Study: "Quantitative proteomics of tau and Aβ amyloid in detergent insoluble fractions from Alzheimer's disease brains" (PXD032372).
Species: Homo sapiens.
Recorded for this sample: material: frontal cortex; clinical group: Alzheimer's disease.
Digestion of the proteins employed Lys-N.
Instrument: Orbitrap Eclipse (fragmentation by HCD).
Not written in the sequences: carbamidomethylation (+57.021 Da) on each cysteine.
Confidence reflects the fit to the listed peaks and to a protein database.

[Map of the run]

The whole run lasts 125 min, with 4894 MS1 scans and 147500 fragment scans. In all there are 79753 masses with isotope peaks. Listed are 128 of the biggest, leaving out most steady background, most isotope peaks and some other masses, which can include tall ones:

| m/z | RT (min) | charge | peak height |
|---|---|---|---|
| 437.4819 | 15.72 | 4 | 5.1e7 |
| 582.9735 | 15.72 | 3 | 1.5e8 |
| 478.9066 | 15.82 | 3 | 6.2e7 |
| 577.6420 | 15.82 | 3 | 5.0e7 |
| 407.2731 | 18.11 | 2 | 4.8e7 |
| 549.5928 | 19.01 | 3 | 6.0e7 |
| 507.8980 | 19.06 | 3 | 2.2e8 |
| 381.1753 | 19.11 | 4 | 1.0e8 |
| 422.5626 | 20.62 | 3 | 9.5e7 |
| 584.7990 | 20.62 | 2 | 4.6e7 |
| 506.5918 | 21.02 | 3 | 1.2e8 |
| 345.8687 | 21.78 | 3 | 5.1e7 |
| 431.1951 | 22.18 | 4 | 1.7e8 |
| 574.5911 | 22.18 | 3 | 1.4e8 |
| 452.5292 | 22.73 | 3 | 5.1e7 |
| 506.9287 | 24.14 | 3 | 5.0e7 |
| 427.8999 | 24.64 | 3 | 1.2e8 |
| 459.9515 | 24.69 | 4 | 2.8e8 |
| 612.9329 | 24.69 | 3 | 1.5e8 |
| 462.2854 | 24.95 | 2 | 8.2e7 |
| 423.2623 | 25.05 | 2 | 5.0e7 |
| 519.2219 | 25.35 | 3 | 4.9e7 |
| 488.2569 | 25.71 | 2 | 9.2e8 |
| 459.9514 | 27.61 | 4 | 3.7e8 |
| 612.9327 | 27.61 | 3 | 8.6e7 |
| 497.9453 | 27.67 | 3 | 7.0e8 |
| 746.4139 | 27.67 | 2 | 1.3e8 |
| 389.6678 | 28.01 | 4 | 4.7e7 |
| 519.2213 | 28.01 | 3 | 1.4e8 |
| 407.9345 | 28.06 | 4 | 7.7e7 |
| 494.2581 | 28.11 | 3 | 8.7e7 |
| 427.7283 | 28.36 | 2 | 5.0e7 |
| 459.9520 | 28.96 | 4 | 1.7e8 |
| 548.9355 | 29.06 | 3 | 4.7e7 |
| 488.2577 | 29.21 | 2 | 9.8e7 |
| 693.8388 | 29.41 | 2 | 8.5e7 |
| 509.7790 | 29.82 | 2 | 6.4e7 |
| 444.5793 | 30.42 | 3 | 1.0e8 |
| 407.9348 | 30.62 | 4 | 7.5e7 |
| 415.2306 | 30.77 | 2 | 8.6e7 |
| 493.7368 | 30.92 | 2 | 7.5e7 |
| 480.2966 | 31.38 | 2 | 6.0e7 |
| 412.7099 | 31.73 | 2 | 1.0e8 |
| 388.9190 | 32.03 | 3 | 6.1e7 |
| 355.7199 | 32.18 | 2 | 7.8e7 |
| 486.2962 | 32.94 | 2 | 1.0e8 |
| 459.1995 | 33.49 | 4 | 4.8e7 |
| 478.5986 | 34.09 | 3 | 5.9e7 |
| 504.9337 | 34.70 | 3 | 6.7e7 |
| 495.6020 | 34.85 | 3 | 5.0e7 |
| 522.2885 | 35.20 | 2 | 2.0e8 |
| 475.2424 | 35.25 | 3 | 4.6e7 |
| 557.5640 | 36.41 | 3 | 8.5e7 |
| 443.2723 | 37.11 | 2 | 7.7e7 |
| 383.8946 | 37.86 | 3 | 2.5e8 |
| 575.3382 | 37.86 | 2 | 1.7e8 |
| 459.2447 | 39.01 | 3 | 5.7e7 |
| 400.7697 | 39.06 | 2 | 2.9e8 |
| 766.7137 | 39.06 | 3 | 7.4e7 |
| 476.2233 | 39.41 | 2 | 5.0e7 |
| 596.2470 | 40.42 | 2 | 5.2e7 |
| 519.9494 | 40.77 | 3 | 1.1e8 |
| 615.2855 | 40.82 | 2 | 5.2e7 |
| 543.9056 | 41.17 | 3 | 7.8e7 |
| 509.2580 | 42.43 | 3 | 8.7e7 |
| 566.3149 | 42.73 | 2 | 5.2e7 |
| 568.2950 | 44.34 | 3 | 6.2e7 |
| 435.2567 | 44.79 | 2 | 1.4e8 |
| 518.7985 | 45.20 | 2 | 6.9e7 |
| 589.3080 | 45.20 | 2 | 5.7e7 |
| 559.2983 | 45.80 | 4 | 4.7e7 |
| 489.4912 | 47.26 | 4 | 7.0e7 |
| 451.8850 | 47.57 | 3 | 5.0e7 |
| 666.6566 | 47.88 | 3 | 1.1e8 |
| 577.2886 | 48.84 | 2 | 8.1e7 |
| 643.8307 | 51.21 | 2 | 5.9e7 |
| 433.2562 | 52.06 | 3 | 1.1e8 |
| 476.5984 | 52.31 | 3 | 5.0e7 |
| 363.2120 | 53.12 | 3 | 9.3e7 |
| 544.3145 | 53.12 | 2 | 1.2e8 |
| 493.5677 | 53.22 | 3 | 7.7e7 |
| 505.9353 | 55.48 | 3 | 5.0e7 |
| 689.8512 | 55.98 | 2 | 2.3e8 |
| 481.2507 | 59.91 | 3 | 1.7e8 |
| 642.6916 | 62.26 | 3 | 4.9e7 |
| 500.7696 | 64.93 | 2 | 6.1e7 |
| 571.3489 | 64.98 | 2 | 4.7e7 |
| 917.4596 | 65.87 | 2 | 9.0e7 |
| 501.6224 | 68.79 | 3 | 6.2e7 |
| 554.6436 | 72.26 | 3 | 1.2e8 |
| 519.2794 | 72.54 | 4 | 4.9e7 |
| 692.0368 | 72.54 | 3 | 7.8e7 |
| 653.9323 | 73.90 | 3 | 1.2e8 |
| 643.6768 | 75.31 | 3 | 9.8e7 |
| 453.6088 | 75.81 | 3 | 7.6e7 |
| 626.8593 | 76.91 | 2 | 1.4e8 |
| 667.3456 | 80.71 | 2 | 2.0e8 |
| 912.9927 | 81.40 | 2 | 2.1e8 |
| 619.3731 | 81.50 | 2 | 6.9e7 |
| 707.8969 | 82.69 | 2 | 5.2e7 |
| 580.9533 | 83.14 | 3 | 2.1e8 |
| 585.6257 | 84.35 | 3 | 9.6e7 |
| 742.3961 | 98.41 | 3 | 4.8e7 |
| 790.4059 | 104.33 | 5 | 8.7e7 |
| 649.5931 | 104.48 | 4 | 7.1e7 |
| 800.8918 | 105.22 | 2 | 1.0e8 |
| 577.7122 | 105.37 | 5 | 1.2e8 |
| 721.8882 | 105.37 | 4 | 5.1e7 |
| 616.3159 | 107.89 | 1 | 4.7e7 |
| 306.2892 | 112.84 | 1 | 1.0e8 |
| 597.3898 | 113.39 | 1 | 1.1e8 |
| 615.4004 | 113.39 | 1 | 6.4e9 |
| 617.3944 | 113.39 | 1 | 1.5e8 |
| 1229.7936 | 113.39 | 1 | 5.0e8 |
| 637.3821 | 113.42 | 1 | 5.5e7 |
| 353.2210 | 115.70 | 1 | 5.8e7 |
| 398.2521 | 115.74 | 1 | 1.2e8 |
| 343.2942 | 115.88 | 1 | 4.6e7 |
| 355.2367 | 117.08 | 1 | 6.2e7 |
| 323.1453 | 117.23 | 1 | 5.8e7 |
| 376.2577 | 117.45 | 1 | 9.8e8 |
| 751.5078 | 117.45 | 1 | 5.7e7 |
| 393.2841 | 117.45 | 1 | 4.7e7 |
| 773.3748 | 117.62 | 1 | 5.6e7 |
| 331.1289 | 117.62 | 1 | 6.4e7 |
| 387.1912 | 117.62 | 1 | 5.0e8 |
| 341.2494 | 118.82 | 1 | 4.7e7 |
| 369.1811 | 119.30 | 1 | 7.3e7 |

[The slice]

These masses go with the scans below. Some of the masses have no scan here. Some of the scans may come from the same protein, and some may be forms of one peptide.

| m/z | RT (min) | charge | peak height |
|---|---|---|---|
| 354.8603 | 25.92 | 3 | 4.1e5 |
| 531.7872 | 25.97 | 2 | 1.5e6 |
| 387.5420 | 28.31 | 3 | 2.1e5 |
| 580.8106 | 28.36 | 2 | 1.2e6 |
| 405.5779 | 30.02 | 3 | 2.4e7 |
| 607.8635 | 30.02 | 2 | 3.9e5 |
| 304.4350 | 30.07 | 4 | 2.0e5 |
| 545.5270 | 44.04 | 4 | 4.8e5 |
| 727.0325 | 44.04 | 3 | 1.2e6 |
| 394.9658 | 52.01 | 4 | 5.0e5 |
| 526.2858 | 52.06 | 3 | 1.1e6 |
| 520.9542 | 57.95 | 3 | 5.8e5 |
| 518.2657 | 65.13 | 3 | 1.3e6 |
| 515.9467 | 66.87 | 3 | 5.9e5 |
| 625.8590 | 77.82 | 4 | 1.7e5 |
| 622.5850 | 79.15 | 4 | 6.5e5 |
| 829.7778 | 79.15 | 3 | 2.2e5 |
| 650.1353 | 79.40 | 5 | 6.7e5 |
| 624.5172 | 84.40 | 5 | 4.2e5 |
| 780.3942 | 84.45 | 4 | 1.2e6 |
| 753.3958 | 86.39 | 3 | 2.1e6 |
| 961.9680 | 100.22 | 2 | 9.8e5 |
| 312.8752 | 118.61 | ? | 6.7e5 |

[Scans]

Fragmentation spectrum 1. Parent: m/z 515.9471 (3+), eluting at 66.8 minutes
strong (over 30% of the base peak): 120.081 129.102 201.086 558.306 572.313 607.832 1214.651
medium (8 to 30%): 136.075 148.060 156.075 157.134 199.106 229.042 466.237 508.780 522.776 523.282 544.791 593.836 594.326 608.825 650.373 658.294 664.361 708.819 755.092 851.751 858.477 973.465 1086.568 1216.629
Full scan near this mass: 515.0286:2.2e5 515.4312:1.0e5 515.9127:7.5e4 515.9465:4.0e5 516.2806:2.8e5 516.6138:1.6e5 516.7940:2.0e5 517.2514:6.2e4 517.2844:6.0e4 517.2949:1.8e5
Assigned peaks: 607.832 (b11(2+)) | 201.086 (y2-18) | 572.313 (b10(2+)) | 1214.651 (b11) | 466.237 (b8(2+)) | 664.361 (b12(2+)) | 522.776 (b9(2+))
Leading candidate: KLTGMERDLVAIEA
Reliability: 90%
Source protein: Spectrin beta chain, non-erythrocytic 1 (SPTBN1, Q01082)

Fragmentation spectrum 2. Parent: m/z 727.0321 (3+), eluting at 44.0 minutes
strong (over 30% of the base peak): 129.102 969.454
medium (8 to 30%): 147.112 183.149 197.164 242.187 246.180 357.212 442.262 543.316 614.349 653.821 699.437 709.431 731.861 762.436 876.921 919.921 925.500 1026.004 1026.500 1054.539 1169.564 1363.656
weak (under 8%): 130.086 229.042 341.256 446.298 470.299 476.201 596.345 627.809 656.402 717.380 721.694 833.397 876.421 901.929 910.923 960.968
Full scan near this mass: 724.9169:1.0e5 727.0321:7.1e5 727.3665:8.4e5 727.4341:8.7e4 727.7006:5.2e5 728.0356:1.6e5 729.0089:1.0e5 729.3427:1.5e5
Assigned peaks: 129.102 (y1-18) | 969.454 (y18(2+)) | 919.921 (y17(2+)) | 1169.564 (y10) | 1026.500 (y19(2+) M+1) | 147.112 (y1) | 1363.656 (y12) | 925.500 (y8) | 1054.539 (y9) | 762.436 (y7) | 1026.004 (y19(2+)) | 246.180 (y2) | 731.861 (y13(2+)) | 242.187 (b2) | 653.821 (y11(2+)) | 876.921 (y16(2+) M+1) | 901.929 (b17-18(2+)) | 627.809 (b12(2+)) | 717.380 (b7) | 876.421 (y16(2+)) | 130.086 (y1-17) | 910.923 (b17(2+)) | 446.298 (y4) | 341.256 (b3)
Leading candidate: KIVSSSDVGHDEYSTQSLVK
Reliability: 99%
Source protein: Spectrin beta chain, non-erythrocytic 1 (SPTBN1, Q01082)

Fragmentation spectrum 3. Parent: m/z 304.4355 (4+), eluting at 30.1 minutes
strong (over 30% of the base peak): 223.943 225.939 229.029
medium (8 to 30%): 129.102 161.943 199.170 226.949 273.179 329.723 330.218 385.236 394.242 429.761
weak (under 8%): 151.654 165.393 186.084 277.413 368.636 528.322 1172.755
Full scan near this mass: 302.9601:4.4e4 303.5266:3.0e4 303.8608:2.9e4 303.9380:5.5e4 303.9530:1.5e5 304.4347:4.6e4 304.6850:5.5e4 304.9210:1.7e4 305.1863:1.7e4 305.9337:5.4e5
Assigned peaks: 394.242 (y6(2+)) | 329.723 (y5(2+)) | 429.761 (y7(2+)) | 385.236 (y6-18(2+)) | 273.179 (y4(2+)) | 528.322 (y4-17)
Leading candidate: KEVAELTRLR
Reliability: 90%
Source protein: Spectrin beta chain, non-erythrocytic 1 (SPTBN1, Q01082)

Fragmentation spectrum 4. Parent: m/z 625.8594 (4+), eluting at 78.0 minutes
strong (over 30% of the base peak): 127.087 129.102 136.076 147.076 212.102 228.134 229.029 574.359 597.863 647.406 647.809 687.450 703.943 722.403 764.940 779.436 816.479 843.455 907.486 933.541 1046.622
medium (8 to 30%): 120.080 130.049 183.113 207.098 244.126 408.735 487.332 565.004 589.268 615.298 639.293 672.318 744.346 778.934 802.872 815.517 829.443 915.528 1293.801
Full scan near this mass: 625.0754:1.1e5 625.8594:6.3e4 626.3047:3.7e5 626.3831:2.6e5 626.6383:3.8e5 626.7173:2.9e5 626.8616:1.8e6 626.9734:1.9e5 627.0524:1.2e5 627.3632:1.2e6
Assigned peaks: 722.403 (b11(2+)) | 129.102 (y1-18) | 574.359 (y5) | 136.076 (Y immonium) | 843.455 (b13(2+)) | 127.087 (b2-17(2+)) | 907.486 (b14(2+)) | 779.436 (b12(2+) M+1) | 687.450 (y6) | 815.517 (b6) | 778.934 (b12(2+)) | 487.332 (y4)
Leading candidate: RIIYIREQWANLEQLSAIRK
Reliability: 90%
Source protein: Spectrin beta chain, non-erythrocytic 1 (SPTBN1, Q01082)

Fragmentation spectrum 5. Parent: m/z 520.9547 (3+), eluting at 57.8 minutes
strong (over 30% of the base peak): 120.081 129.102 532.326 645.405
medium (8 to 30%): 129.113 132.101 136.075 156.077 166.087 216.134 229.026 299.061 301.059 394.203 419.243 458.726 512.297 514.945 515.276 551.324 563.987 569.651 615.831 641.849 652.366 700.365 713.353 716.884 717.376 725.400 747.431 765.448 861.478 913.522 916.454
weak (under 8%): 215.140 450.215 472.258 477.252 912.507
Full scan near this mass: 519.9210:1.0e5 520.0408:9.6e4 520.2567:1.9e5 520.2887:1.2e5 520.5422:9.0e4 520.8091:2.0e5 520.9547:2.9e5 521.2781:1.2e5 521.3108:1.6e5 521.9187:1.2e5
Assigned peaks: 532.326 (y4) | 645.405 (y5) | 419.243 (y3) | 716.884 (y12(2+)) | 916.454 (b8) | 515.276 (b9(2+)) | 458.726 (b8(2+)) | 861.478 (y7) | 132.101 (y1) | 394.203 (b7(2+)) | 514.945 (precursor-18(3+)) | 700.365 (b6) | 129.113 (R immonium) | 450.215 (b8-17(2+))
Leading candidate: KNRETASELLMRL
Reliability: 99%
Source protein: Spectrin beta chain, non-erythrocytic 1 (SPTBN1, Q01082)

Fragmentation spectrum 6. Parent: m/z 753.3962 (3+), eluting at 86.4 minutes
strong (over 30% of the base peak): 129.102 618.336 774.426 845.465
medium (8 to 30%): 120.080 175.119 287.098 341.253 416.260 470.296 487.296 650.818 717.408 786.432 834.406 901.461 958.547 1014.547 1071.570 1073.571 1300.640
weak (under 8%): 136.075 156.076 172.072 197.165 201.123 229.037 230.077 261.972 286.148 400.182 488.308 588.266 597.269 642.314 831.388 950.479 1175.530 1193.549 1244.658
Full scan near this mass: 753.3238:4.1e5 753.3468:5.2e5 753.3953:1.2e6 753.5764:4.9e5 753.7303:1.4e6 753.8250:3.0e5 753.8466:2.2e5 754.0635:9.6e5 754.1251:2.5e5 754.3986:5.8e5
Assigned peaks: 774.426 (y7) | 845.465 (y8) | 618.336 (y5) | 901.461 (b8) | 1300.640 (b12) | 650.818 (b12(2+)) | 487.296 (y4) | 1014.547 (b9) | 958.547 (y9) | 717.408 (y6) | 287.098 (int(GND)) | 175.119 (y1) | 1073.571 (y10) | 470.296 (b4) | 341.253 (b3) | 416.260 (y3) | 786.432 (b7) | 1071.570 (b10) | 400.182 (int(DLGN)) | 642.314 (b12-17(2+)) | 286.148 (y2-17) | 230.077 (int(ND)) | 172.072 (int(GN))
Leading candidate: KVIESTQDLGNDLAGVMALQR
Reliability: 99%
Source protein: Spectrin beta chain, non-erythrocytic 1 (SPTBN1, Q01082)

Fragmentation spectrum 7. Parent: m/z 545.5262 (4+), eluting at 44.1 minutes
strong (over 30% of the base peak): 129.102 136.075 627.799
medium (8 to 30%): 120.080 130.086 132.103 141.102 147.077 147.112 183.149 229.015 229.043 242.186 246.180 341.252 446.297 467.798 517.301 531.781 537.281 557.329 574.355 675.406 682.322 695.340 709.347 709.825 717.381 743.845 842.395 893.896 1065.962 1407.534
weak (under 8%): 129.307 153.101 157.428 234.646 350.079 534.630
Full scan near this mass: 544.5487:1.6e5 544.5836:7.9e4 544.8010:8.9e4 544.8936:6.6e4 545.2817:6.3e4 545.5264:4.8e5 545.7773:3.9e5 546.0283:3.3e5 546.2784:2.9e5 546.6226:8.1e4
Same neutral mass as scan 2, in a different charge state and at about the same time. Recurring here: that scan's b2, b3, b7, b12(2+), y1, y2 and y4.
Assigned peaks: 129.102 (y1-18) | 627.799 (b12(2+)) | 136.075 (Y immonium) | 574.355 (y5) | 446.297 (y4) | 675.406 (y6) | 743.845 (b14-18(2+)) | 147.112 (y1) | 557.329 (y5-17) | 717.381 (b7) | 246.180 (y2) | 341.252 (b3) | 130.086 (y1-17) | 242.186 (b2) | 682.322 (y12(2+))
Leading candidate: KIVSSSDVGHDEYSTQSLVK
Reliability: 99%
Source protein: Spectrin beta chain, non-erythrocytic 1 (SPTBN1, Q01082)

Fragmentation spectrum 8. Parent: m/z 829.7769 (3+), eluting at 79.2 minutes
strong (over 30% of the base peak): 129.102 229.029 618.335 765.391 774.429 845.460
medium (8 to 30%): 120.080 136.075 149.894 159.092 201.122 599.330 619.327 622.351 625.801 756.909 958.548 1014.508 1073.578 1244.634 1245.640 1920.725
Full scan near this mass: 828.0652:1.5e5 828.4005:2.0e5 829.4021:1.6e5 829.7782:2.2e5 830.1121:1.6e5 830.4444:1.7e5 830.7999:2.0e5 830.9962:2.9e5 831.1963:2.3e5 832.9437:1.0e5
Against scan 6, the neutral mass is about 229.14 Da heavier. Shared peaks include scan 6's y5, y7, y8, y9 and y10. Shifted by that mass, divided by the ion's charge: that scan's b12(2+) to 765.391 (b14(2+) here).
Assigned peaks: 774.429 (y7) | 845.460 (y8) | 618.335 (y5) | 765.391 (b14(2+)) | 1073.578 (y10) | 1245.640 (y12 M+1) | 958.548 (y9) | 1244.634 (y12) | 622.351 (b11(2+))
Leading candidate: KTKVIESTQDLGNDLAGVMALQR
Reliability: 90%
Source protein: Spectrin beta chain, non-erythrocytic 1 (SPTBN1, Q01082)

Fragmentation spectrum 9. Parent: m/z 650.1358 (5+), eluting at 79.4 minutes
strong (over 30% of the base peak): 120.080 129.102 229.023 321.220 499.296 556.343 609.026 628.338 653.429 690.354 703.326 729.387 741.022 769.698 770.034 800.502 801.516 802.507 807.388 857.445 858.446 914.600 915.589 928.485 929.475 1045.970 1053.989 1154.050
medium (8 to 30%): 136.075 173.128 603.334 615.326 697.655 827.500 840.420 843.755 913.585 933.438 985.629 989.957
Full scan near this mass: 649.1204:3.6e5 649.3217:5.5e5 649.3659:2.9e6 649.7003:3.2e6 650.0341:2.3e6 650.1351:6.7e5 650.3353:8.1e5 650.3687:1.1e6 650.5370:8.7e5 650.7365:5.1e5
Assigned peaks: 129.102 (b2(2+)) | 770.034 (y18(3+) M+1) | 1154.050 (y18(2+)) | 769.698 (y18(3+)) | 556.343 (b5) | 690.354 (y5) | 1053.989 (y16(2+)) | 807.388 (y19(3+)) | 603.334 (y4) | 136.075 (Y immonium) | 989.957 (y15(2+)) | 827.500 (b8)
Leading candidate: KKDALLSALSIQNYHLECNETKSWIRE
Reliability: 90%
Source protein: Spectrin beta chain, non-erythrocytic 1 (SPTBN1, Q01082)

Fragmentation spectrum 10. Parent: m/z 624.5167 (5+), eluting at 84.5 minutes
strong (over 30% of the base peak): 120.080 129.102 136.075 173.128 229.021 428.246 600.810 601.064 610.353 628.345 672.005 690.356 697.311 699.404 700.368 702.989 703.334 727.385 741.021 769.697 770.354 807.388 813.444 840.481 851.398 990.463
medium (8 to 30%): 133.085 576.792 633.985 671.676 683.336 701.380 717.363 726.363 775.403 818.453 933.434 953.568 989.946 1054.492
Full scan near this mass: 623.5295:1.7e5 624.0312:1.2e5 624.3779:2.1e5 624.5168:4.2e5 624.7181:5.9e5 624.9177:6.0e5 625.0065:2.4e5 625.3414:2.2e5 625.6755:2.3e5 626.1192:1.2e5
Relative to scan 9, the neutral mass is about 128.10 Da lighter. Recurring here: that scan's y5, y15(2+), y18(3+) and y19(3+). Shifted by that mass: that scan's b5 to 428.246 (b4 here), b8 to 699.404 (b7 here).
Assigned peaks: 769.697 (y18(3+)) | 700.368 (b13-18(2+)) | 699.404 (b7) | 851.398 (y13(2+)) | 690.356 (y5) | 610.353 (b6-18) | 807.388 (y19(3+)) | 136.075 (Y immonium) | 702.989 (y16(3+)) | 428.246 (b4) | 989.946 (y15(2+)) | 818.453 (y6)
Leading candidate: KDALLSALSIQNYHLECNETKSWIRE
Reliability: 90%
Source protein: Spectrin beta chain, non-erythrocytic 1 (SPTBN1, Q01082)

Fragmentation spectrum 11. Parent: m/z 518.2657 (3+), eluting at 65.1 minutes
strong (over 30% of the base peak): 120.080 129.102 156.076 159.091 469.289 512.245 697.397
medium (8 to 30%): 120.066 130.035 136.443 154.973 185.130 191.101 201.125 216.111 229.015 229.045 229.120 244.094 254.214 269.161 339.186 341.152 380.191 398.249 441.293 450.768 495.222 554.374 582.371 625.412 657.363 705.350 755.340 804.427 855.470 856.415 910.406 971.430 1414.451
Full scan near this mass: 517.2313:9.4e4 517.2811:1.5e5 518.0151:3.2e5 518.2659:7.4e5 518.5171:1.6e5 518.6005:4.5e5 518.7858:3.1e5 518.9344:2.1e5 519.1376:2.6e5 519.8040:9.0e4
Assigned peaks: 469.289 (b4) | 697.397 (b6) | 159.091 (W immonium) | 156.076 (y1) | 512.245 (y4) | 855.470 (b8) | 582.371 (b5) | 398.249 (b3) | 441.293 (a4) | 755.340 (y6) | 269.161 (y2) | 554.374 (a5) | 971.430 (y8) | 229.120 (int(LD)) | 341.152 (y5-17(2+)) | 380.191 (y3-18) | 244.094 (int(NE)) | 495.222 (y4-17) | 185.130 (int(AL))
Leading candidate: RLQALDTGWNELH
Reliability: 99%
Source protein: Spectrin beta chain, non-erythrocytic 1 (SPTBN1, Q01082)

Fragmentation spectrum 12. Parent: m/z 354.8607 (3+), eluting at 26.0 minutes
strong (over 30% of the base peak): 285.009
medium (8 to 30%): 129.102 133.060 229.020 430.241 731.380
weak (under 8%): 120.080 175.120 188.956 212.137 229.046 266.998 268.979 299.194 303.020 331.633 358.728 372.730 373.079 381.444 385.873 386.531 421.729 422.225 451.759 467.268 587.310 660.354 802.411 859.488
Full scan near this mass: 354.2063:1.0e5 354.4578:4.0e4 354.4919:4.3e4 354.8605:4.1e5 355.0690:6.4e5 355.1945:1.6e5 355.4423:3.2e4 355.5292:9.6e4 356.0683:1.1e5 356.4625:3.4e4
Assigned peaks: 430.241 (b7(2+)) | 133.060 (y1) | 120.080 (F immonium) | 421.729 (b7-17(2+)) | 372.730 (b6(2+)) | 467.268 (b4-17) | 299.194 (b5(2+))
Leading candidate: KAQRLFDAN
Reliability: 99%
Source protein: Spectrin beta chain, non-erythrocytic 1 (SPTBN1, Q01082)

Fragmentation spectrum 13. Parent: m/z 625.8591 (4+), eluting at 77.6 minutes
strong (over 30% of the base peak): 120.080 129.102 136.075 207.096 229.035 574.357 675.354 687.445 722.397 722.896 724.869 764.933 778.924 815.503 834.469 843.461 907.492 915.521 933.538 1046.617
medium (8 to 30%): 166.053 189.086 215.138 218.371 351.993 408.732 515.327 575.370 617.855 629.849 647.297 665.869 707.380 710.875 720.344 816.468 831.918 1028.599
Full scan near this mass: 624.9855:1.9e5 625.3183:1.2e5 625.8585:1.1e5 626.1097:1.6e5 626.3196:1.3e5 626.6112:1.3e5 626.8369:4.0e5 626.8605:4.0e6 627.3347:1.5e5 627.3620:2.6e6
The same precursor as scan 4 and at about the same time. Shared peaks include that scan's b11(2+), b12(2+), b13(2+), b14(2+), y5 and y6.
Assigned peaks: 574.357 (y5) | 722.896 (b11(2+) M+1) | 843.461 (b13(2+)) | 722.397 (b11(2+)) | 129.102 (y1-18) | 834.469 (b13-18(2+)) | 778.924 (b12(2+)) | 687.445 (y6) | 136.075 (Y immonium) | 907.492 (b14(2+)) | 815.503 (y7) | 629.849 (b9(2+))
Leading candidate: RIIYIREQWANLEQLSAIRK
Reliability: 90%
Source protein: Spectrin beta chain, non-erythrocytic 1 (SPTBN1, Q01082)

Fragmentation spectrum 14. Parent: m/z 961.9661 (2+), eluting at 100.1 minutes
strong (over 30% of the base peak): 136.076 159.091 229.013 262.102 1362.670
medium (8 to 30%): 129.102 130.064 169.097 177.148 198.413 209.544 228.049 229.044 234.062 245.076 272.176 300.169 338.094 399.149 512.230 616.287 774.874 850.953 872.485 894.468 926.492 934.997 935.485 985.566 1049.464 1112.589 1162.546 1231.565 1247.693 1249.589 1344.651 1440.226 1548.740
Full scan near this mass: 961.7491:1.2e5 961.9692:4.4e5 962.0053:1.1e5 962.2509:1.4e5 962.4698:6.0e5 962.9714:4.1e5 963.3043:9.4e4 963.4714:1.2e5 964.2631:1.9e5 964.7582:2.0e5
Assigned peaks: 159.091 (W immonium) | 1362.670 (b11) | 262.102 (y2) | 1162.546 (b9) | 1249.589 (b10) | 1344.651 (b11-18) | 272.176 (int(LW-28)) | 1548.740 (b12) | 1231.565 (b10-18) | 774.874 (b12(2+)) | 245.076 (y2-17) | 1049.464 (b8) | 300.169 (int(LW)) | 616.287 (b10-18(2+))
Leading candidate: KFLQDCQELSLWINE
Reliability: 90%
Source protein: Spectrin beta chain, non-erythrocytic 1 (SPTBN1, Q01082)

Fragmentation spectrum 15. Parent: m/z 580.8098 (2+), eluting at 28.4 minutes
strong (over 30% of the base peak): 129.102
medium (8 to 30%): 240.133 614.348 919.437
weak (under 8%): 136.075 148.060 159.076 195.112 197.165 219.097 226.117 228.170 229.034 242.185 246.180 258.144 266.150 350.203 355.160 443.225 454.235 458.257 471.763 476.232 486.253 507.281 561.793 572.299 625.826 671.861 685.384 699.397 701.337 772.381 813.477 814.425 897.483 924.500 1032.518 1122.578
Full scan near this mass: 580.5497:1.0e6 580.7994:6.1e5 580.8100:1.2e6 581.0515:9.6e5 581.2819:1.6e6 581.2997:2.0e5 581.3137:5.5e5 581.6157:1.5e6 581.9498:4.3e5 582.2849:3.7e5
Assigned peaks: 919.437 (y8) | 572.299 (precursor-17(2+)) | 507.281 (b9(2+)) | 476.232 (y4) | 148.060 (y1) | 685.384 (b6) | 1032.518 (y9) | 813.477 (b7) | 471.763 (b8(2+)) | 219.097 (y2) | 242.185 (b2) | 924.500 (b8-18)
Leading candidate: KLSDLQKEAE
Reliability: 99%
Source protein: Spectrin beta chain, non-erythrocytic 1 (SPTBN1, Q01082)

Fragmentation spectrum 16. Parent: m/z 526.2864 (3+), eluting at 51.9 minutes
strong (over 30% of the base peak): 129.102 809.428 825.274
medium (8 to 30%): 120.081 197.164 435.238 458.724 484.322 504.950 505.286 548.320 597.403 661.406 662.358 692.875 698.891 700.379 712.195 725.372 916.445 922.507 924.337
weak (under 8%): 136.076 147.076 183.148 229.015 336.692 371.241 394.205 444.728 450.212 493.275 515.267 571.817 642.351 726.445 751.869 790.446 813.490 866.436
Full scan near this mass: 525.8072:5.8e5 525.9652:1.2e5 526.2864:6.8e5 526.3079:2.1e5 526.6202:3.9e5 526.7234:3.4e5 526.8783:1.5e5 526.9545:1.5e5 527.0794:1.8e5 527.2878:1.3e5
Against scan 5, this peptide measures about 16.00 Da heavier. Shared peaks include that scan's b6, b7(2+), b8, b8(2+) and b9(2+). Shifted by that mass: scan 5's y3 to 435.238, y4 to 548.320, y5 to 661.406.
Assigned peaks: 548.320 (y4) | 484.322 (y4-64) | 435.238 (y3) | 661.406 (y5) | 505.286 (precursor-64(3+) M+1) | 504.950 (precursor-64(3+)) | 597.403 (y5-64) | 458.724 (b8(2+)) | 916.445 (b8) | 700.379 (b6) | 790.446 (y6) | 515.267 (b9(2+)) | 371.241 (y3-64) | 571.817 (b10(2+)) | 450.212 (b8-17(2+)) | 726.445 (y6-64) | 394.205 (b7(2+))
Leading candidate: KNRETASELLM(+15.99)RL
Reliability: 90%
Source protein: Spectrin beta chain, non-erythrocytic 1 (SPTBN1, Q01082)

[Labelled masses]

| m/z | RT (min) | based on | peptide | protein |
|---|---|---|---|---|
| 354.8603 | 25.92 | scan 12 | KAQRLFDAN | SPTBN1 |
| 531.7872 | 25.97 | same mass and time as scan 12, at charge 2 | KAQRLFDAN | SPTBN1 |
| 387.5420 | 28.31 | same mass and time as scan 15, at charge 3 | KLSDLQKEAE | SPTBN1 |
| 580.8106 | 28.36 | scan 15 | KLSDLQKEAE | SPTBN1 |
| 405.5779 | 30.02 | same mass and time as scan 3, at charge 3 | KEVAELTRLR | SPTBN1 |
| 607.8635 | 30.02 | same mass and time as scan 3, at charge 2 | KEVAELTRLR | SPTBN1 |
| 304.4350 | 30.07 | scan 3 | KEVAELTRLR | SPTBN1 |
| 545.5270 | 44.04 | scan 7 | KIVSSSDVGHDEYSTQSLVK | SPTBN1 |
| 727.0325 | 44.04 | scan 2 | KIVSSSDVGHDEYSTQSLVK | SPTBN1 |
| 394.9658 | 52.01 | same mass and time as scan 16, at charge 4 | KNRETASELLM(+15.99)RL | SPTBN1 |
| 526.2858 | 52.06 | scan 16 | KNRETASELLM(+15.99)RL | SPTBN1 |
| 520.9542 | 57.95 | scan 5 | KNRETASELLMRL | SPTBN1 |
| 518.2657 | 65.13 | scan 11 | RLQALDTGWNELH | SPTBN1 |
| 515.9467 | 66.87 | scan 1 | KLTGMERDLVAIEA | SPTBN1 |
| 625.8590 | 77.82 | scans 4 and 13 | RIIYIREQWANLEQLSAIRK | SPTBN1 |
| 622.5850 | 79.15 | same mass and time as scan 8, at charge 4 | KTKVIESTQDLGNDLAGVMALQR | SPTBN1 |
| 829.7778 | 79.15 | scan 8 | KTKVIESTQDLGNDLAGVMALQR | SPTBN1 |
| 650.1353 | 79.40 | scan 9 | KKDALLSALSIQNYHLECNETKSWIRE | SPTBN1 |
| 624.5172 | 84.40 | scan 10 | KDALLSALSIQNYHLECNETKSWIRE | SPTBN1 |
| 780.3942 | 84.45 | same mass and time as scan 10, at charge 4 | KDALLSALSIQNYHLECNETKSWIRE | SPTBN1 |
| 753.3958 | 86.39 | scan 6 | KVIESTQDLGNDLAGVMALQR | SPTBN1 |
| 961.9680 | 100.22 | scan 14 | KFLQDCQELSLWINE | SPTBN1 |
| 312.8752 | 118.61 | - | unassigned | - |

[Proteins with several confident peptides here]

- Scans 1, 2, 3, 4, 5, 6, 7, 8, 9, 10, 11, 12, 13, 14, 15 and 16: 13 peptides of Spectrin beta chain, non-erythrocytic 1 (SPTBN1, Q01082). These scans cover residues 718-737, 765-784, 832-841, 947-1020, 1143-1155, 1259-1271, 1279-1293 and 1372-1380 of its 2364 residues.